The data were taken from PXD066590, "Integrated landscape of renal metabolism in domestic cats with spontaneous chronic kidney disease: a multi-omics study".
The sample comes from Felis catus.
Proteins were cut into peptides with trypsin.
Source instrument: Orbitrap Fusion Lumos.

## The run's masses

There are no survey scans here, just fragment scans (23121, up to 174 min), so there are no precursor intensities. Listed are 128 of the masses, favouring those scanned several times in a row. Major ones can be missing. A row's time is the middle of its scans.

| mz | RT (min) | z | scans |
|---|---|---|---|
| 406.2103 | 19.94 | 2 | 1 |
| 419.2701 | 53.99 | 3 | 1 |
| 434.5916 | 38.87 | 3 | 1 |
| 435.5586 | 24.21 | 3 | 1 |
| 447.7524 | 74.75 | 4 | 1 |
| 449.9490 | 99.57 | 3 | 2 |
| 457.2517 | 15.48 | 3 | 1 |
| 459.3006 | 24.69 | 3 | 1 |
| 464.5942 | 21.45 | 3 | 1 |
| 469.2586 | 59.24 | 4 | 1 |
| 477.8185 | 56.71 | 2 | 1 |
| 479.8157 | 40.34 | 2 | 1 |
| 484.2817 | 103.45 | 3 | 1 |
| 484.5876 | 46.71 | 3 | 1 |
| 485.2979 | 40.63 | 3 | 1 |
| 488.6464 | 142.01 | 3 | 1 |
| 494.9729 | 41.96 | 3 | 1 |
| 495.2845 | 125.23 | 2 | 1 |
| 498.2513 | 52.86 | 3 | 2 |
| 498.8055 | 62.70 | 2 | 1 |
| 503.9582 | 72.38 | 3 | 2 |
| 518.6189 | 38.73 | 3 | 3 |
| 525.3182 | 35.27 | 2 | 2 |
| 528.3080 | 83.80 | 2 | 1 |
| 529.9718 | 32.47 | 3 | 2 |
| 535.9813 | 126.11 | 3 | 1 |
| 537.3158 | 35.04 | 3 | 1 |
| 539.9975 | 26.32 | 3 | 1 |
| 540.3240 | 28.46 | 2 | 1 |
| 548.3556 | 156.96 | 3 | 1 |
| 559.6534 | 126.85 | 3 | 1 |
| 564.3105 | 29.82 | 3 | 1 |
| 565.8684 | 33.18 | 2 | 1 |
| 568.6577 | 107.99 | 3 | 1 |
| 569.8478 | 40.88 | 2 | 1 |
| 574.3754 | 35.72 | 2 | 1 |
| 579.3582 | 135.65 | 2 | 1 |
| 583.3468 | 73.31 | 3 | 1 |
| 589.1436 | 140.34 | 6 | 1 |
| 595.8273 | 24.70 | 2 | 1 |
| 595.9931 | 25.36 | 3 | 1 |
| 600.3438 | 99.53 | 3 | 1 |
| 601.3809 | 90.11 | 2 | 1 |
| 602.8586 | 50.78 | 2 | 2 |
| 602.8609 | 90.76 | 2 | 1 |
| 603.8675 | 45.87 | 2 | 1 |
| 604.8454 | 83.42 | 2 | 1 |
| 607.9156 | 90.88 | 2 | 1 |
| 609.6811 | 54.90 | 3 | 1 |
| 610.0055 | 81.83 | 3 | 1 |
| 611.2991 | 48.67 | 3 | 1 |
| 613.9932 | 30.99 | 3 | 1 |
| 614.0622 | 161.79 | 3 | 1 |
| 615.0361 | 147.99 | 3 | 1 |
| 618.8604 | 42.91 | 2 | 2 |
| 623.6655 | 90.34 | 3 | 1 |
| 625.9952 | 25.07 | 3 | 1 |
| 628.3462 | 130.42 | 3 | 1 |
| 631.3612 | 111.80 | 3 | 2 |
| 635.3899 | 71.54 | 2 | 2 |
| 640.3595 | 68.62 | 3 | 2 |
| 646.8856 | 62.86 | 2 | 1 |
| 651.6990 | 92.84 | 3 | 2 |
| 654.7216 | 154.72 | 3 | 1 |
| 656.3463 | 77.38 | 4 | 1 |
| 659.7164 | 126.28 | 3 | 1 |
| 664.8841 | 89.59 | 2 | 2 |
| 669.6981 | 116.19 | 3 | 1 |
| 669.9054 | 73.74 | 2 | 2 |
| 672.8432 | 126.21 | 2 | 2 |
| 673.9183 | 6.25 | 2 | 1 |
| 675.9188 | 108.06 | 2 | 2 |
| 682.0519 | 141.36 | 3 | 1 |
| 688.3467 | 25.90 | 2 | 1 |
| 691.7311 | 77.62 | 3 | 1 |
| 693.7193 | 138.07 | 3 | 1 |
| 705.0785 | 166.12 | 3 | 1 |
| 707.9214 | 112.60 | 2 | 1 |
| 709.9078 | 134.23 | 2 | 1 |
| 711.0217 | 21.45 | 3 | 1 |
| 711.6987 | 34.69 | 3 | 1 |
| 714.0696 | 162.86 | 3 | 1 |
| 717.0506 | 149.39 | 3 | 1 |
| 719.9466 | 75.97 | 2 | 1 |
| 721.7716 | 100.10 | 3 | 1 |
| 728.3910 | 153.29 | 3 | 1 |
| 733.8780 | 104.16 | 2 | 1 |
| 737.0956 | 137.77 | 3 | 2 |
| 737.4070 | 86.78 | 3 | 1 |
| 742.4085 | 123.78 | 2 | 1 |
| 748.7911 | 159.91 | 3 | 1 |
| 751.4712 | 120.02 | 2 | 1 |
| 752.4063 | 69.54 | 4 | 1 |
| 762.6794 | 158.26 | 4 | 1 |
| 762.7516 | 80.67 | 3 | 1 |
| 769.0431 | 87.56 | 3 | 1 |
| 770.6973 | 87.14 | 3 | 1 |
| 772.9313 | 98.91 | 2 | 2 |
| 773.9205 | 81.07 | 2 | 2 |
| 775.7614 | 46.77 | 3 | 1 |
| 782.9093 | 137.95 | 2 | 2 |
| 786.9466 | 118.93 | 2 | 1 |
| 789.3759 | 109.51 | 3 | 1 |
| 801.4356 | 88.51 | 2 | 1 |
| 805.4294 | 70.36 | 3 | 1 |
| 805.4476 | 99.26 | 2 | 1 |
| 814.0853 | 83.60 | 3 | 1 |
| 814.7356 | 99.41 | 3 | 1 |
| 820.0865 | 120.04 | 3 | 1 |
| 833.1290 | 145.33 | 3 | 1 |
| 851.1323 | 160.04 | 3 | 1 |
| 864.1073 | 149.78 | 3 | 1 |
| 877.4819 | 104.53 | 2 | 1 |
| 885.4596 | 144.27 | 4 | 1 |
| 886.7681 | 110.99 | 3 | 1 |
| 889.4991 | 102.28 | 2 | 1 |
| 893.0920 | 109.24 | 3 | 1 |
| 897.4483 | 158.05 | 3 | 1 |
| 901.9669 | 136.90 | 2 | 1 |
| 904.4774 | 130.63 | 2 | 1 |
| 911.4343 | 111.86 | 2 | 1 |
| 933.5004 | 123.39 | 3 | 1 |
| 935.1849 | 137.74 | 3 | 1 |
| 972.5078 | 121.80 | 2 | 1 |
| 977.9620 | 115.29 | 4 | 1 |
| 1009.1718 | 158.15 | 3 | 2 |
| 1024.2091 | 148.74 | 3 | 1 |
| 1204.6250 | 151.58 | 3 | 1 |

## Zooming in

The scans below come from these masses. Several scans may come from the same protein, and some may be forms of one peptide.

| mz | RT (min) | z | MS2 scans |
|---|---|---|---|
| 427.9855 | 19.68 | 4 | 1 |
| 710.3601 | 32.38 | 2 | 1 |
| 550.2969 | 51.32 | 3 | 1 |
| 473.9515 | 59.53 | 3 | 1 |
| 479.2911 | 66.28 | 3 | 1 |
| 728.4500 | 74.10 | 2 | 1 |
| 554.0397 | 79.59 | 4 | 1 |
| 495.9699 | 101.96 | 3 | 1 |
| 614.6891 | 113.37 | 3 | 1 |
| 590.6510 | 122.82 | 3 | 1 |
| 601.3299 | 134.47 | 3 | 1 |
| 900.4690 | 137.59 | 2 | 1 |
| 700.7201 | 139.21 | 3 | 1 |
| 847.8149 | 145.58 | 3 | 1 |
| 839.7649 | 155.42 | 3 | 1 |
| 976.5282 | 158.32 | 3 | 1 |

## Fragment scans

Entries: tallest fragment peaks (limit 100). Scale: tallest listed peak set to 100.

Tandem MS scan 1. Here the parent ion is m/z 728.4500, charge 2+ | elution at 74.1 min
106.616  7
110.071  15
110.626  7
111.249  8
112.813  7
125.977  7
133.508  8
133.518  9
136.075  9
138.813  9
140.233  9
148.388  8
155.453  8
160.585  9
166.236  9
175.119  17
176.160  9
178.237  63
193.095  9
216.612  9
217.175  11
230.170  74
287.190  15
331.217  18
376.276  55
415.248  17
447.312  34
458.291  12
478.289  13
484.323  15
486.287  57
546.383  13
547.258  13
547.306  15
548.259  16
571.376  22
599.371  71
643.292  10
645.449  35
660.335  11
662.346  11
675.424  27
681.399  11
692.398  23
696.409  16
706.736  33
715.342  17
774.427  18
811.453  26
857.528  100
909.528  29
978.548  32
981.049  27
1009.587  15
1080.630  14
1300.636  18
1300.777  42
Putative IDs:
- (tmt)-GQALPDVVAK(tmt): 0.99
Ions assigned: intact tag = 230.170, b1+ = 287.190, y1+ = 376.276, b2+ = 415.248, y2+ = 447.312, a3+ = 458.291, b3+ = 486.287, y3+ = 546.383, a4+ = 571.376, b4+ = 599.371, y4+ = 645.449, b6+ = 811.453, y6+ = 857.528, b8+ = 1009.587, b9+ = 1080.630

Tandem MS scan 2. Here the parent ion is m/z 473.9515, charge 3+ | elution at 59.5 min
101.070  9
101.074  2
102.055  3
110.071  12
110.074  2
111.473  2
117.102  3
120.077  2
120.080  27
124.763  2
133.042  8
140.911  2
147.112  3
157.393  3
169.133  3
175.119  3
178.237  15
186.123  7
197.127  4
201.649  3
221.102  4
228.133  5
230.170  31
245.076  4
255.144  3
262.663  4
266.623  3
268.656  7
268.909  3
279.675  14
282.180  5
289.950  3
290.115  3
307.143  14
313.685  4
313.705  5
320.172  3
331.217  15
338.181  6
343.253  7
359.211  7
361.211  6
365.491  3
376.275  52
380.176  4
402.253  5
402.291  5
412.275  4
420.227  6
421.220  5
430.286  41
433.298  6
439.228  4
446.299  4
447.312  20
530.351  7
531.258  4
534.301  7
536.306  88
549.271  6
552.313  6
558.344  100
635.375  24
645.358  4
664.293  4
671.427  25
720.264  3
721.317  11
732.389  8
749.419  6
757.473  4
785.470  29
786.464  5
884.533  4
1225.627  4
Putative IDs:
- (tmt)-TVQLNVC(cam)K(tmt): 0.99
Ions assigned: Imm-Q = 101.070, Imm-C(cam) = 133.042, internal VQ = 228.133, intact tag = 230.170, y2++ = 268.656, b1+ = 331.217, y1+ = 376.275, a2+ = 402.291, b2-H2O+ = 412.275, b2+ = 430.286, a3+ = 530.351, y2+ = 536.306, b3+ = 558.344, y3+ = 635.375, b4+ = 671.427, y4-NH3+ = 732.389, y4+ = 749.419, a5+ = 757.473, b5+ = 785.470, b6+ = 884.533

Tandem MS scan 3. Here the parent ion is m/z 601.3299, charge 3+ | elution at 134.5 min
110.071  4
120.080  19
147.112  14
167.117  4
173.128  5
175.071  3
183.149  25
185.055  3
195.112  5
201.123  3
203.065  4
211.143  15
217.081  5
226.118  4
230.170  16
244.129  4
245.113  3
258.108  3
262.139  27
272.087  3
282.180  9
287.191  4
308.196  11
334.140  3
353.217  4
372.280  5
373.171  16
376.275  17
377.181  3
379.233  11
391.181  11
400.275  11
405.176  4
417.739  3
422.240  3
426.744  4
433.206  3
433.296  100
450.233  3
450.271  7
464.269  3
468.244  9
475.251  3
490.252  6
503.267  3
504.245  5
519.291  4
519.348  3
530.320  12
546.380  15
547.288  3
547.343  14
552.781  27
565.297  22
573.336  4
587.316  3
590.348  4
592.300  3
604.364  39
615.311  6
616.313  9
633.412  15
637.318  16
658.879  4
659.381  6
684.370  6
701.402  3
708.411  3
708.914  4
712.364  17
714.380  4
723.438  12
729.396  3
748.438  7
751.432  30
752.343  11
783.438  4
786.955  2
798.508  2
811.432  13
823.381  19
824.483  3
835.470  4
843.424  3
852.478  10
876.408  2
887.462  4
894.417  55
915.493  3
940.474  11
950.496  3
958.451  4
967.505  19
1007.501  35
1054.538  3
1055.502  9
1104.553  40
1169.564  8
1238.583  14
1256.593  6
Putative IDs:
- (tmt)-GIFGFTDSDSIGK(tmt): 0.99
Ions assigned: Imm-F = 120.080, intact tag = 230.170, b1+ = 287.191, a2+ = 372.280, internal DSIG = 373.171, y1+ = 376.275, b2+ = 400.275, y2+ = 433.296, a3+ = 519.348, y3+ = 546.380, b3+ = 547.343, b4+ = 604.364, y4+ = 633.412, a5+ = 723.438, y5+ = 748.438, b5+ = 751.432, a6+ = 824.483, y6+ = 835.470, b6+ = 852.478, y7+ = 950.496, b7+ = 967.505, b8+ = 1054.538, b9+ = 1169.564, b10-H2O+ = 1238.583, b10+ = 1256.593

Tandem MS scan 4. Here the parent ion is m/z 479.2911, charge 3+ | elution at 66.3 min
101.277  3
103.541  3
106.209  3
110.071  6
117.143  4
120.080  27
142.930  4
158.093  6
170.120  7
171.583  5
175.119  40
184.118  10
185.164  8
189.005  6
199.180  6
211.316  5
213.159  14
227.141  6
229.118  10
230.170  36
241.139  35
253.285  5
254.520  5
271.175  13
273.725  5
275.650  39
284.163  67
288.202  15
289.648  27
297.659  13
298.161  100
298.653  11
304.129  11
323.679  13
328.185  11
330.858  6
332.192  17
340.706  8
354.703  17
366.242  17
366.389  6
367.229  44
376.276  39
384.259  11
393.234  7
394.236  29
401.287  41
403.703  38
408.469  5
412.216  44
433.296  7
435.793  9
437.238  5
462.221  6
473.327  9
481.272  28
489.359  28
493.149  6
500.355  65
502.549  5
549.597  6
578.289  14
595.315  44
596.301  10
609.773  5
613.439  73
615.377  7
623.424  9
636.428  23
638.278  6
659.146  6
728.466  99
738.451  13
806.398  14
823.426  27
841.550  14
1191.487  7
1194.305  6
Putative IDs:
- (tmt)-HNNLDLVIIR: 0.99
Ions assigned: Imm-H = 110.071, y1-NH3+ = 158.093, y1+ = 175.119, b1++ = 184.118, internal LV-CO = 185.164, internal LV = 213.159, internal LD = 229.118, intact tag = 230.170, b2++ = 241.139, y2-NH3+ = 271.175, y2+ = 288.202, b3-NH3++ = 289.648, b3++ = 298.161, internal DLV = 328.185, b4++ = 354.703, b1+ = 367.229, y3-NH3+ = 384.259, y3+ = 401.287, b5-NH3++ = 403.703, b5++ = 412.216, b2+ = 481.272, y4+ = 500.355, b3-NH3+ = 578.289, b3+ = 595.315, y5+ = 613.439, y6+ = 728.466, b5-NH3+ = 806.398, b5+ = 823.426, y7+ = 841.550

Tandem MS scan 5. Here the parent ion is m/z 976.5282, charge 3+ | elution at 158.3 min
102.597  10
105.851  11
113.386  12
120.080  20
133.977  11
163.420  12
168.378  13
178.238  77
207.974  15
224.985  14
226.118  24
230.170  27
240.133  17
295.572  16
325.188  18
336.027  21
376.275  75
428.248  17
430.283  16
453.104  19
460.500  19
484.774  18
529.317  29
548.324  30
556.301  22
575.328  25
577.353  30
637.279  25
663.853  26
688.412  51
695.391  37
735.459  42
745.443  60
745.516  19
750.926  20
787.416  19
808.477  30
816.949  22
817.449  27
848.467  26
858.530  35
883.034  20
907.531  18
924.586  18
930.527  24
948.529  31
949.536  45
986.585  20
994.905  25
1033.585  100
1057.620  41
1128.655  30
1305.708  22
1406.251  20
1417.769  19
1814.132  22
Putative IDs:
- (tmt)-ISFPAIQAAPSFSNSFPQIFGDK(tmt): 0.99
Ions assigned: Imm-F = 120.080, intact tag = 230.170, internal AAP = 240.133, y1+ = 376.275, b2+ = 430.283, y3+ = 548.324, b3+ = 577.353, y4+ = 695.391, b5+ = 745.443, y5+ = 808.477, b6+ = 858.530, b7+ = 986.585, y7+ = 1033.585, b8+ = 1057.620, b9+ = 1128.655

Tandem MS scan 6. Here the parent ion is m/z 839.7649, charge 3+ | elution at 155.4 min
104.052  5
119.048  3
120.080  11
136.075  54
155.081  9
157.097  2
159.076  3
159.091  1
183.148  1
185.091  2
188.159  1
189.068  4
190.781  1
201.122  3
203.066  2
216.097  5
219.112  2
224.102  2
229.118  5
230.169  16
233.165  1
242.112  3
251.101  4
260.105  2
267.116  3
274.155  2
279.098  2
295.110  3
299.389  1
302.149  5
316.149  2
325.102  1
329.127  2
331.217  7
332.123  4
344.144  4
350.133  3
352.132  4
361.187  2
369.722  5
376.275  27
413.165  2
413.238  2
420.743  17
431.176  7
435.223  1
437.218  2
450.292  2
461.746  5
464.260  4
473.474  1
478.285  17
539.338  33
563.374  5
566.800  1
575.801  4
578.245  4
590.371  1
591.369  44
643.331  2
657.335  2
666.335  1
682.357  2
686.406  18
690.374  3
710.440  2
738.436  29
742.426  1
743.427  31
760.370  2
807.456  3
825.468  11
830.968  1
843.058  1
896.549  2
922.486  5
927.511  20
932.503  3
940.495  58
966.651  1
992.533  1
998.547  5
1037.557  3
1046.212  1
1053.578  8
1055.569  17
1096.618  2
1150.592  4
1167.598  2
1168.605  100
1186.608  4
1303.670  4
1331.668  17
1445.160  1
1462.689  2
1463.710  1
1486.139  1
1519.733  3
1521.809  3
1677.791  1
Putative IDs:
- (tmt)-TFIFSDLDYMGASPGFYK(tmt): 0.99
Ions assigned: Imm-M = 104.052, Imm-F = 120.080, Imm-Y = 136.075, internal PG = 155.081, internal SP-CO = 157.097, internal AS = 159.076, internal SP = 185.091, internal MG = 189.068, internal DL-CO = 201.122, internal SD = 203.066, internal GAS = 216.097, internal SPG-H2O = 224.102, internal DL = 229.118, intact tag = 230.169, internal SPG = 242.112, internal DY-CO = 251.101, internal MGA = 260.105, internal YM-CO = 267.116, internal DY = 279.098, internal YM = 295.110, internal PGF = 302.149, internal SDL = 316.149, b1+ = 331.217, internal FSD-H2O = 332.123, internal DLD = 344.144, internal FSD = 350.133, internal YMG = 352.132, y1+ = 376.275, y5++ = 420.743, internal SDLD = 431.176, a2+ = 450.292, y6++ = 464.260, b2+ = 478.285, y2+ = 539.338, a3+ = 563.374, b3+ = 591.369, y10-H2O++ = 666.335, y3+ = 686.406, a4+ = 710.440, b4+ = 738.436, y4+ = 743.427, b5-H2O+ = 807.456, b5+ = 825.468, b6-H2O+ = 922.486, y6+ = 927.511, b6+ = 940.495, y7+ = 998.547, y8-H2O+ = 1037.557, b7+ = 1053.578, y8+ = 1055.569, b8-H2O+ = 1150.592, b8+ = 1168.605, y9+ = 1186.608, a9+ = 1303.670, b9+ = 1331.668, b11+ = 1519.733, b13+ = 1677.791

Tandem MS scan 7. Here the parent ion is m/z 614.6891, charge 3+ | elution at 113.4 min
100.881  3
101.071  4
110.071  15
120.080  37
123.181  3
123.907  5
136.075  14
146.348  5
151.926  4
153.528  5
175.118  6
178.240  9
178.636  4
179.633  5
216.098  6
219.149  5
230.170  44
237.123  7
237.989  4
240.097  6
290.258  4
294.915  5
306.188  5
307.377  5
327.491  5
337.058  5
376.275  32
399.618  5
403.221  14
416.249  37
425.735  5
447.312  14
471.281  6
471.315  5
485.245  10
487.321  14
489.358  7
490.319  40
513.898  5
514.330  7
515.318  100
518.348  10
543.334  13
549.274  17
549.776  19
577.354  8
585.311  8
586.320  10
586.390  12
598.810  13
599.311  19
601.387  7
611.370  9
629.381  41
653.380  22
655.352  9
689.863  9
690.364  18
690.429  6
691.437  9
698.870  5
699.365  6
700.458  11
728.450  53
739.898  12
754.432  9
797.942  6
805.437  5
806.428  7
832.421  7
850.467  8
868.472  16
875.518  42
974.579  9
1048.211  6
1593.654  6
Putative IDs:
- (tmt)-LGAGTVFVNTYNK(tmt): 0.99
Ions assigned: Imm-F = 120.080, Imm-Y = 136.075, intact tag = 230.170, y1+ = 376.275, y5-H2O++ = 425.735, b3+ = 471.315, y2+ = 490.319, a5+ = 601.387, b5-H2O+ = 611.370, b5+ = 629.381, y3+ = 653.380, a6+ = 700.458, b6+ = 728.450, y4+ = 754.432, y5-H2O+ = 850.467, y5+ = 868.472, b7+ = 875.518, b8+ = 974.579

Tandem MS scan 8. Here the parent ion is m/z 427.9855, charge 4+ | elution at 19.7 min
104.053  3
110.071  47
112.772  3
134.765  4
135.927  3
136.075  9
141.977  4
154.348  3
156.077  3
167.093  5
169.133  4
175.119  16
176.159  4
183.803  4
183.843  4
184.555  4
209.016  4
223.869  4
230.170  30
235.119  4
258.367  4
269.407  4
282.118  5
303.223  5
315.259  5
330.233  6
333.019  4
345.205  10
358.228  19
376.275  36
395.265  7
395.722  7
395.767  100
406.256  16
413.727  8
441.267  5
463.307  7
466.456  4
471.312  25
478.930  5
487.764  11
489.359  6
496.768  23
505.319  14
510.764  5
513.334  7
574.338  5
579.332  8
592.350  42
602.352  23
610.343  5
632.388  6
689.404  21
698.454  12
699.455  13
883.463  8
Putative IDs:
- (tmt)-QLMHSGHPSEK(tmt): 0.99
Ions assigned: Imm-M = 104.053, Imm-H = 110.071, intact tag = 230.170, internal HP = 235.119, internal HSG = 282.118, a1+ = 330.233, y4++ = 345.205, b1+ = 358.228, y1+ = 376.275, b5++ = 413.727, b2+ = 471.312, y2+ = 505.319, b7++ = 510.764, y3-H2O+ = 574.338, y3+ = 592.350, b3+ = 602.352, y4+ = 689.404, b6+ = 883.463

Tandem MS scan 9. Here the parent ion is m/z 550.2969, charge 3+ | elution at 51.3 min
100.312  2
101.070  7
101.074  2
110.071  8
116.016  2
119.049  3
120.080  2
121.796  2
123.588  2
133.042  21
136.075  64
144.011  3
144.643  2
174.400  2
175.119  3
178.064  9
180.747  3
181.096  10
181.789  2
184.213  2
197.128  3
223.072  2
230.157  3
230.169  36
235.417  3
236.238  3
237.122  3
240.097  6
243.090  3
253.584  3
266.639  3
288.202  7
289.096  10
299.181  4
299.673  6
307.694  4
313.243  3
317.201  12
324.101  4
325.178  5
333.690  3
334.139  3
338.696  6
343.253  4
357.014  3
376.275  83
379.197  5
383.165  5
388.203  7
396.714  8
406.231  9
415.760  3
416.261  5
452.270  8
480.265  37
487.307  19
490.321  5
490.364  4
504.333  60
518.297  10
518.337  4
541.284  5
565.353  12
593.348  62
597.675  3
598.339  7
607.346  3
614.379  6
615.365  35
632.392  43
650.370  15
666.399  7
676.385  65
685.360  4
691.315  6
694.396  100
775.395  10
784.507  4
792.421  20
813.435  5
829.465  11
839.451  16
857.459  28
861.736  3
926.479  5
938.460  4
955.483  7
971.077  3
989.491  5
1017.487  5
Putative IDs:
- (tmt)-SYLTYC(cam)QQK(tmt): 0.99
Ions assigned: Imm-Q = 101.070, Imm-C(cam) = 133.042, Imm-Y = 136.075, intact tag = 230.169, internal C(cam)Q = 289.096, b1+ = 317.201, internal YC(cam) = 324.101, y1+ = 376.275, y4-NH3++ = 388.203, y4++ = 396.714, a2+ = 452.270, b2+ = 480.265, y2-NH3+ = 487.307, y2+ = 504.333, a3+ = 565.353, b3+ = 593.348, y3-H2O+ = 614.379, y3-NH3+ = 615.365, y3+ = 632.392, a4+ = 666.399, b4-H2O+ = 676.385, b4+ = 694.396, y4-NH3+ = 775.395, y4+ = 792.421, a5+ = 829.465, b5-H2O+ = 839.451, b5+ = 857.459, y5-NH3+ = 938.460, y5+ = 955.483, a6+ = 989.491, b6+ = 1017.487

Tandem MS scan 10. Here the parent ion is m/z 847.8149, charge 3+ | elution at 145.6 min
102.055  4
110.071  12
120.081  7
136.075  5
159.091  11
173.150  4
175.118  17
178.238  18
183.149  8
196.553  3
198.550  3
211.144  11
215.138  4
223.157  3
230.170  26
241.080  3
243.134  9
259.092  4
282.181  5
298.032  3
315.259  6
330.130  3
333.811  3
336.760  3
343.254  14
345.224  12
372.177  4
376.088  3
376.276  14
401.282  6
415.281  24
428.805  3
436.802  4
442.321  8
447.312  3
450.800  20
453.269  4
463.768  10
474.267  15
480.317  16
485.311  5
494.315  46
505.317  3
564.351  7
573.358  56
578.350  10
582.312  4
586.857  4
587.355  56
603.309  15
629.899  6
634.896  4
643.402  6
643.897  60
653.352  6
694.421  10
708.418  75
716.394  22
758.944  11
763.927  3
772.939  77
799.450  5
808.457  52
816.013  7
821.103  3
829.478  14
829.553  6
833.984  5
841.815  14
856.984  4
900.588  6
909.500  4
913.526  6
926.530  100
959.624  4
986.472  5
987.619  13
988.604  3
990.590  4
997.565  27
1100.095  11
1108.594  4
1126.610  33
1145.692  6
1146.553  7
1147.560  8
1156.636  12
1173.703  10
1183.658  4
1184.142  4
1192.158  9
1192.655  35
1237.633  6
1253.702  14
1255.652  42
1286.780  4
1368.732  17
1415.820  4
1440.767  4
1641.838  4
Putative IDs:
- (tmt)-LK(tmt)EASWLEEAPLLEEAVR: 0.99
Ions assigned: Imm-E = 102.055, Imm-W = 159.091, y1+ = 175.118, internal PL-CO = 183.149, internal PL = 211.144, internal LE-CO = 215.138, intact tag = 230.170, internal EE-H2O = 241.080, internal LE = 243.134, internal EE = 259.092, internal APL = 282.181, a1+ = 315.259, internal EEA = 330.130, b1+ = 343.254, y3+ = 345.224, internal LEE = 372.177, b3++ = 415.281, b4++ = 450.800, internal PLLE = 453.269, y8++ = 463.768, y4+ = 474.267, b5-H2O++ = 485.311, b5++ = 494.315, b6-H2O++ = 578.350, internal PLLEE = 582.312, b6++ = 587.355, y5+ = 603.309, b7-H2O++ = 634.896, b7++ = 643.897, internal PLLEEA = 653.352, b8++ = 708.418, y6+ = 716.394, b9-H2O++ = 763.927, b9++ = 772.939, b10-H2O++ = 799.450, b10++ = 808.457, y7+ = 829.478, b3+ = 829.553, p-H2O+++ = 841.815, b11++ = 856.984, b4+ = 900.588, y8-NH3+ = 909.500, b12++ = 913.526, y8+ = 926.530, a5+ = 959.624, b5+ = 987.619, y9+ = 997.565, y17++ = 1100.095, y10-H2O+ = 1108.594, y10+ = 1126.610, b6+ = 1173.703, y11-H2O+ = 1237.633, y11+ = 1255.652, b7+ = 1286.780, y12+ = 1368.732, b8+ = 1415.820, y14+ = 1641.838

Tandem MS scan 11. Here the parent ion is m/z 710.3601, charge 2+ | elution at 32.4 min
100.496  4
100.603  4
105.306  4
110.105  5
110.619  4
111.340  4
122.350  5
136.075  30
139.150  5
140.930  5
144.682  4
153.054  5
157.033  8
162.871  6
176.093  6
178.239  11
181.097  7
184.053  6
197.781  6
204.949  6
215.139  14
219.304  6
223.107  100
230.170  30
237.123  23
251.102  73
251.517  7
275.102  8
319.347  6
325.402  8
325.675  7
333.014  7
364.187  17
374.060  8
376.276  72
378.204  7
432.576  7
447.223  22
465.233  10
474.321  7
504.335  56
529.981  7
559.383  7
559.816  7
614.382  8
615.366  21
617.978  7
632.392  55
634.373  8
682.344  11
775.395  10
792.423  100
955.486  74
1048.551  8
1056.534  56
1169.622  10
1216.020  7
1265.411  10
Against scan 9, this peptide measures about 229.16 Da lighter. Shared peaks include that scan's y1+, y2+, y3+, y4+ and y5+. Shifted by that mass: that scan's b2+ to 251.102, b3+ to 364.187, b4+ to 465.233.
Putative IDs:
- SYLTYC(cam)QQK(tmt): 0.99
Ions assigned: Imm-Y = 136.075, internal LT = 215.139, a2+ = 223.107, intact tag = 230.170, b2+ = 251.102, b3+ = 364.187, y1+ = 376.276, internal YLT = 378.204, b4-H2O+ = 447.223, b4+ = 465.233, y2+ = 504.335, y3-H2O+ = 614.382, y3-NH3+ = 615.366, y3+ = 632.392, y4-NH3+ = 775.395, y4+ = 792.423, y5+ = 955.486, y6+ = 1056.534, y7+ = 1169.622

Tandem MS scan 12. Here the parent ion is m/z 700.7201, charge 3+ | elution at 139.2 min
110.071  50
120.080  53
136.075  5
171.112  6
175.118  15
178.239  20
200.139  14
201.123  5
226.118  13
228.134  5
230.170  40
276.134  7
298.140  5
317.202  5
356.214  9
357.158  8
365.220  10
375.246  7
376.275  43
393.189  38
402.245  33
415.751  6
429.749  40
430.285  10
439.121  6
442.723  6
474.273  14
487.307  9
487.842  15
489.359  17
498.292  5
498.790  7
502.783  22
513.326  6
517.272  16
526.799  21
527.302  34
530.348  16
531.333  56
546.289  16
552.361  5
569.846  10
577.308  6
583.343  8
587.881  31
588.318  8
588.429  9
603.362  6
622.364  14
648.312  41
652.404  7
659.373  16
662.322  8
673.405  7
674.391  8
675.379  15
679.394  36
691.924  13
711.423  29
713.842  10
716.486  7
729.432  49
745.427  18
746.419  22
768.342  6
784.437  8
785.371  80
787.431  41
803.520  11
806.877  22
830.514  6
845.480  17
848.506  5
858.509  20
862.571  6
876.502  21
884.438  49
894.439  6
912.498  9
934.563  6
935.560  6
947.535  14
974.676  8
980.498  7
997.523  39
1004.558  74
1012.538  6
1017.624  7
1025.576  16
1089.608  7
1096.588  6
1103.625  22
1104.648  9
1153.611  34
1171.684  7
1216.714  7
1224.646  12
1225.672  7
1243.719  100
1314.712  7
Putative IDs:
- (tmt)-SLTPTFAGVLVHMDNLR: 0.99
Ions assigned: Imm-H = 110.071, Imm-F = 120.080, y1+ = 175.118, internal NL-CO = 200.139, internal NL = 228.134, intact tag = 230.170, internal FAG = 276.134, b1+ = 317.202, y6++ = 393.189, y3+ = 402.245, b2+ = 430.285, y7++ = 442.723, b3-H2O+ = 513.326, y4+ = 517.272, b3+ = 531.333, y10++ = 577.308, y5+ = 648.312, b5-H2O+ = 711.423, b5+ = 729.432, y6-NH3+ = 768.342, y6+ = 785.371, a6+ = 848.506, b6+ = 876.502, y7+ = 884.438, b7+ = 947.535, y8-NH3+ = 980.498, y8+ = 997.523, b8+ = 1004.558, y9+ = 1096.588, b9+ = 1103.625, y10+ = 1153.611, b10+ = 1216.714, y11+ = 1224.646

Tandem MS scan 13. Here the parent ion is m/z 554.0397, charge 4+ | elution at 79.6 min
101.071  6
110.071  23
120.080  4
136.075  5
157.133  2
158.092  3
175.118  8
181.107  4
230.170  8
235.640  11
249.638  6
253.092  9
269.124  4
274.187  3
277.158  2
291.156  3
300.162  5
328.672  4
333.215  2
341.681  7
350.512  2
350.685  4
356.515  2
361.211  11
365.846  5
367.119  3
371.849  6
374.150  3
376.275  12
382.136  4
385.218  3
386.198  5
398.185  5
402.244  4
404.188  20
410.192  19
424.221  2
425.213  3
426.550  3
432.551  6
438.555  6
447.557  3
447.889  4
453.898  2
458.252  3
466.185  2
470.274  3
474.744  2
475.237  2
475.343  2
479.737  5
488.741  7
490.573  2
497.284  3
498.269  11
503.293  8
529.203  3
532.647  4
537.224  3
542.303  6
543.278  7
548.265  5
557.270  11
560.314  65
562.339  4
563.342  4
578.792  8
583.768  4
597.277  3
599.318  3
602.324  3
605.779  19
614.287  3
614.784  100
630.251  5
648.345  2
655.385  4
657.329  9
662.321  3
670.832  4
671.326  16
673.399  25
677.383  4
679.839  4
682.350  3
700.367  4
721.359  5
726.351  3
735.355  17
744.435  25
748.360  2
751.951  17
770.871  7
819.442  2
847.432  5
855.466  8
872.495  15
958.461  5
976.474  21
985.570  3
Putative IDs:
- (tmt)-MHTTFEHDIQALGTQVR: 0.99
Ions assigned: Imm-Q = 101.071, Imm-H = 110.071, Imm-F = 120.080, y1-NH3+ = 158.092, y1+ = 175.118, intact tag = 230.170, b2++ = 249.638, internal HD = 253.092, y2+ = 274.187, b3-H2O++ = 291.156, b3++ = 300.162, a1+ = 333.215, b4-H2O++ = 341.681, b4++ = 350.685, b1+ = 361.211, b7+++ = 371.849, internal EHD = 382.136, y3-NH3+ = 385.218, y3+ = 402.244, b8+++ = 410.192, b5++ = 424.221, b9+++ = 447.889, a2+ = 470.274, b6-H2O++ = 479.737, b6++ = 488.741, b10+++ = 490.573, b2+ = 498.269, y4+ = 503.293, internal FEHD = 529.203, y5-H2O+ = 542.303, b7-H2O++ = 548.265, b7++ = 557.270, y5+ = 560.314, b3+ = 599.318, b8-H2O++ = 605.779, b8++ = 614.784, y6-H2O+ = 655.385, b9-H2O++ = 662.321, b9++ = 671.326, y6+ = 673.399, b4-H2O+ = 682.350, b4+ = 700.367, b10-H2O++ = 726.351, b10++ = 735.355, y7+ = 744.435, b11++ = 770.871, a5+ = 819.442, b5+ = 847.432, y8-NH3+ = 855.466, y8+ = 872.495, b6-H2O+ = 958.461, b6+ = 976.474, y9+ = 985.570

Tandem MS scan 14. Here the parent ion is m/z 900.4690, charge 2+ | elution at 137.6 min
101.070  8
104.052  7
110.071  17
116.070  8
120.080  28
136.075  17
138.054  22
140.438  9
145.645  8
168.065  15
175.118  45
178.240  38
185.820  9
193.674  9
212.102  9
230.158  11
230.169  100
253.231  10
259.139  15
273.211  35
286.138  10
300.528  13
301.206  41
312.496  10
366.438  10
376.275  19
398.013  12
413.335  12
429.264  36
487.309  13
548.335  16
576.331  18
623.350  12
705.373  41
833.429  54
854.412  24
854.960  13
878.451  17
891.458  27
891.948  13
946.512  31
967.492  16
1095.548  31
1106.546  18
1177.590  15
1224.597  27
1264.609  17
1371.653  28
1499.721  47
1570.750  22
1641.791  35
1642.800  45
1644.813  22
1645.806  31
Putative IDs:
- (tmt)-AQFEQLC(cam)ASLFTR: 0.99
Ions assigned: Imm-Q = 101.070, Imm-F = 120.080, y1+ = 175.118, intact tag = 230.169, y2-NH3+ = 259.139, a1+ = 273.211, b1+ = 301.206, b2+ = 429.264, a3+ = 548.335, b3+ = 576.331, y5+ = 623.350, b4+ = 705.373, b5+ = 833.429, y7+ = 854.412, p-H2O++ = 891.458, p-NH3++ = 891.948, b6+ = 946.512, y8+ = 967.492, y9+ = 1095.548, b7+ = 1106.546, b8+ = 1177.590, y10+ = 1224.597, b9+ = 1264.609, y11+ = 1371.653, y12+ = 1499.721

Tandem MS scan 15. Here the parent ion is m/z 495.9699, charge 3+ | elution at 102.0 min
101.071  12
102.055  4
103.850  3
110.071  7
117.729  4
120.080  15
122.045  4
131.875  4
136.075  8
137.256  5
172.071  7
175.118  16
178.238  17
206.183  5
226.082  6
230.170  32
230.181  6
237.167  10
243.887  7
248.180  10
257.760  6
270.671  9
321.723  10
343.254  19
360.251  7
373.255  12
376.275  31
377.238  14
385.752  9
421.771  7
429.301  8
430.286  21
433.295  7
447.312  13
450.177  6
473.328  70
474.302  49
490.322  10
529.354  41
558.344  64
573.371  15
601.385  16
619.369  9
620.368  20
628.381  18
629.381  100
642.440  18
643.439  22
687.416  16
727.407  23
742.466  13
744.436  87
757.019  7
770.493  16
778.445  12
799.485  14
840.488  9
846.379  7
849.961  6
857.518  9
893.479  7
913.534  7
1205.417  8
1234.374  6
Putative IDs:
- (tmt)-LSQALGNVTVVR: 0.99
Ions assigned: Imm-Q = 101.071, internal GN = 172.071, y1+ = 175.118, intact tag = 230.170, b1+ = 343.254, y3+ = 373.255, b2+ = 430.286, y4+ = 474.302, b3+ = 558.344, y5+ = 573.371, a4+ = 601.385, b4+ = 629.381, y6+ = 687.416, y7-NH3+ = 727.407, b5+ = 742.466, y7+ = 744.436, b6+ = 799.485, y8-NH3+ = 840.488, y8+ = 857.518, b7+ = 913.534

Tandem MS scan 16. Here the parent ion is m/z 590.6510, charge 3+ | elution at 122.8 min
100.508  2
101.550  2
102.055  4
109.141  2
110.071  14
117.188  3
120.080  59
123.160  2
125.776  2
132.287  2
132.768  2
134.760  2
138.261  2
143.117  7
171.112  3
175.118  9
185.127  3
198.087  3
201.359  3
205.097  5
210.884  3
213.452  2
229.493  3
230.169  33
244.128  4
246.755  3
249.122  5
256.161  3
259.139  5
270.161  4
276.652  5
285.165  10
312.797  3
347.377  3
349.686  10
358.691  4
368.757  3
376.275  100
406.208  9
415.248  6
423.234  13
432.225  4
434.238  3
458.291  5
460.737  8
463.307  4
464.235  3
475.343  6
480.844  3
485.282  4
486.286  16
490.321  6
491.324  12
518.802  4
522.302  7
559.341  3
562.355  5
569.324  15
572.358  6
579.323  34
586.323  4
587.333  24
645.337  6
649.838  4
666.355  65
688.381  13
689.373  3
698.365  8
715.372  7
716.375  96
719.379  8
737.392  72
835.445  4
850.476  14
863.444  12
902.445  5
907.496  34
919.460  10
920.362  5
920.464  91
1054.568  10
Putative IDs:
- (tmt)-ANATEFGLASGVFTR: 0.99
Ions assigned: Imm-E = 102.055, Imm-F = 120.080, internal GL-CO = 143.117, internal GL = 171.112, y1+ = 175.118, internal LA = 185.127, internal FG = 205.097, intact tag = 230.169, internal SGV = 244.128, internal FT = 249.122, y2-NH3+ = 259.139, y3-NH3+ = 406.208, b2+ = 415.248, y3+ = 423.234, a3+ = 458.291, b3+ = 486.286, y4+ = 522.302, a4+ = 559.341, b4-H2O+ = 569.324, y5+ = 579.323, b4+ = 587.333, y6+ = 666.355, a5+ = 688.381, b5-H2O+ = 698.365, b5+ = 716.375, y7-H2O+ = 719.379, y7+ = 737.392, a6+ = 835.445, y8+ = 850.476, b6+ = 863.444, y9+ = 907.496, b7+ = 920.464, y10+ = 1054.568

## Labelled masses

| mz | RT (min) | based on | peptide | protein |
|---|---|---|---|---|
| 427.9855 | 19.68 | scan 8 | (tmt)-QLMHSGHPSEK(tmt) | SPTBN1 |
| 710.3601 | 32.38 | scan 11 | SYLTYC(cam)QQK(tmt) | CFI |
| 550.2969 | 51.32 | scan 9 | (tmt)-SYLTYC(cam)QQK(tmt) | CFI |
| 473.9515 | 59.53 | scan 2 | (tmt)-TVQLNVC(cam)K(tmt) | BDH1 |
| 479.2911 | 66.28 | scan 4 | (tmt)-HNNLDLVIIR | IDH3B |
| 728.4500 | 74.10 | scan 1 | (tmt)-GQALPDVVAK(tmt) | ALDH1L1 |
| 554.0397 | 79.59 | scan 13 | (tmt)-MHTTFEHDIQALGTQVR | SPTBN1 |
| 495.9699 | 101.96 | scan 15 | (tmt)-LSQALGNVTVVR | CARKD |
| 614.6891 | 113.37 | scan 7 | (tmt)-LGAGTVFVNTYNK(tmt) | ALDH1L1 |
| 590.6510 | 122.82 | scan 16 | (tmt)-ANATEFGLASGVFTR | ALDH1L1 |
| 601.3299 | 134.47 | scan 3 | (tmt)-GIFGFTDSDSIGK(tmt) | WARS1 |
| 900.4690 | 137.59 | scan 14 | (tmt)-AQFEQLC(cam)ASLFTR | HSPA4L |
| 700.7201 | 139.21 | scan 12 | (tmt)-SLTPTFAGVLVHMDNLR | H6PD |
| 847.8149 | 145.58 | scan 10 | (tmt)-LK(tmt)EASWLEEAPLLEEAVR | SLC4A1 |
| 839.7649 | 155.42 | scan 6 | (tmt)-TFIFSDLDYMGASPGFYK(tmt) | WARS1 |
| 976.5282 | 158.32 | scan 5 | (tmt)-ISFPAIQAAPSFSNSFPQIFGDK(tmt) | WARS1 |

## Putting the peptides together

- Scans 1, 7 and 16: 3 peptides of 10-formyltetrahydrofolate dehydrogenase (ALDH1L1, A0ABI7XFW3). These scans cover residues 63-72, 827-841 and 853-865 of its 902 residues.
- Scans 3, 5 and 6: 3 peptides of Tryptophan--tRNA ligase, cytoplasmic (WARS1, A0ABI7XNA1). These scans cover residues 237-254 and 270-305 of its 476 residues.
- Scans 8 and 13: 2 peptides of Spectrin beta chain (SPTBN1, A0ABI7VRP5). These scans cover residues 901-911 and 1832-1848 of its 2351 residues.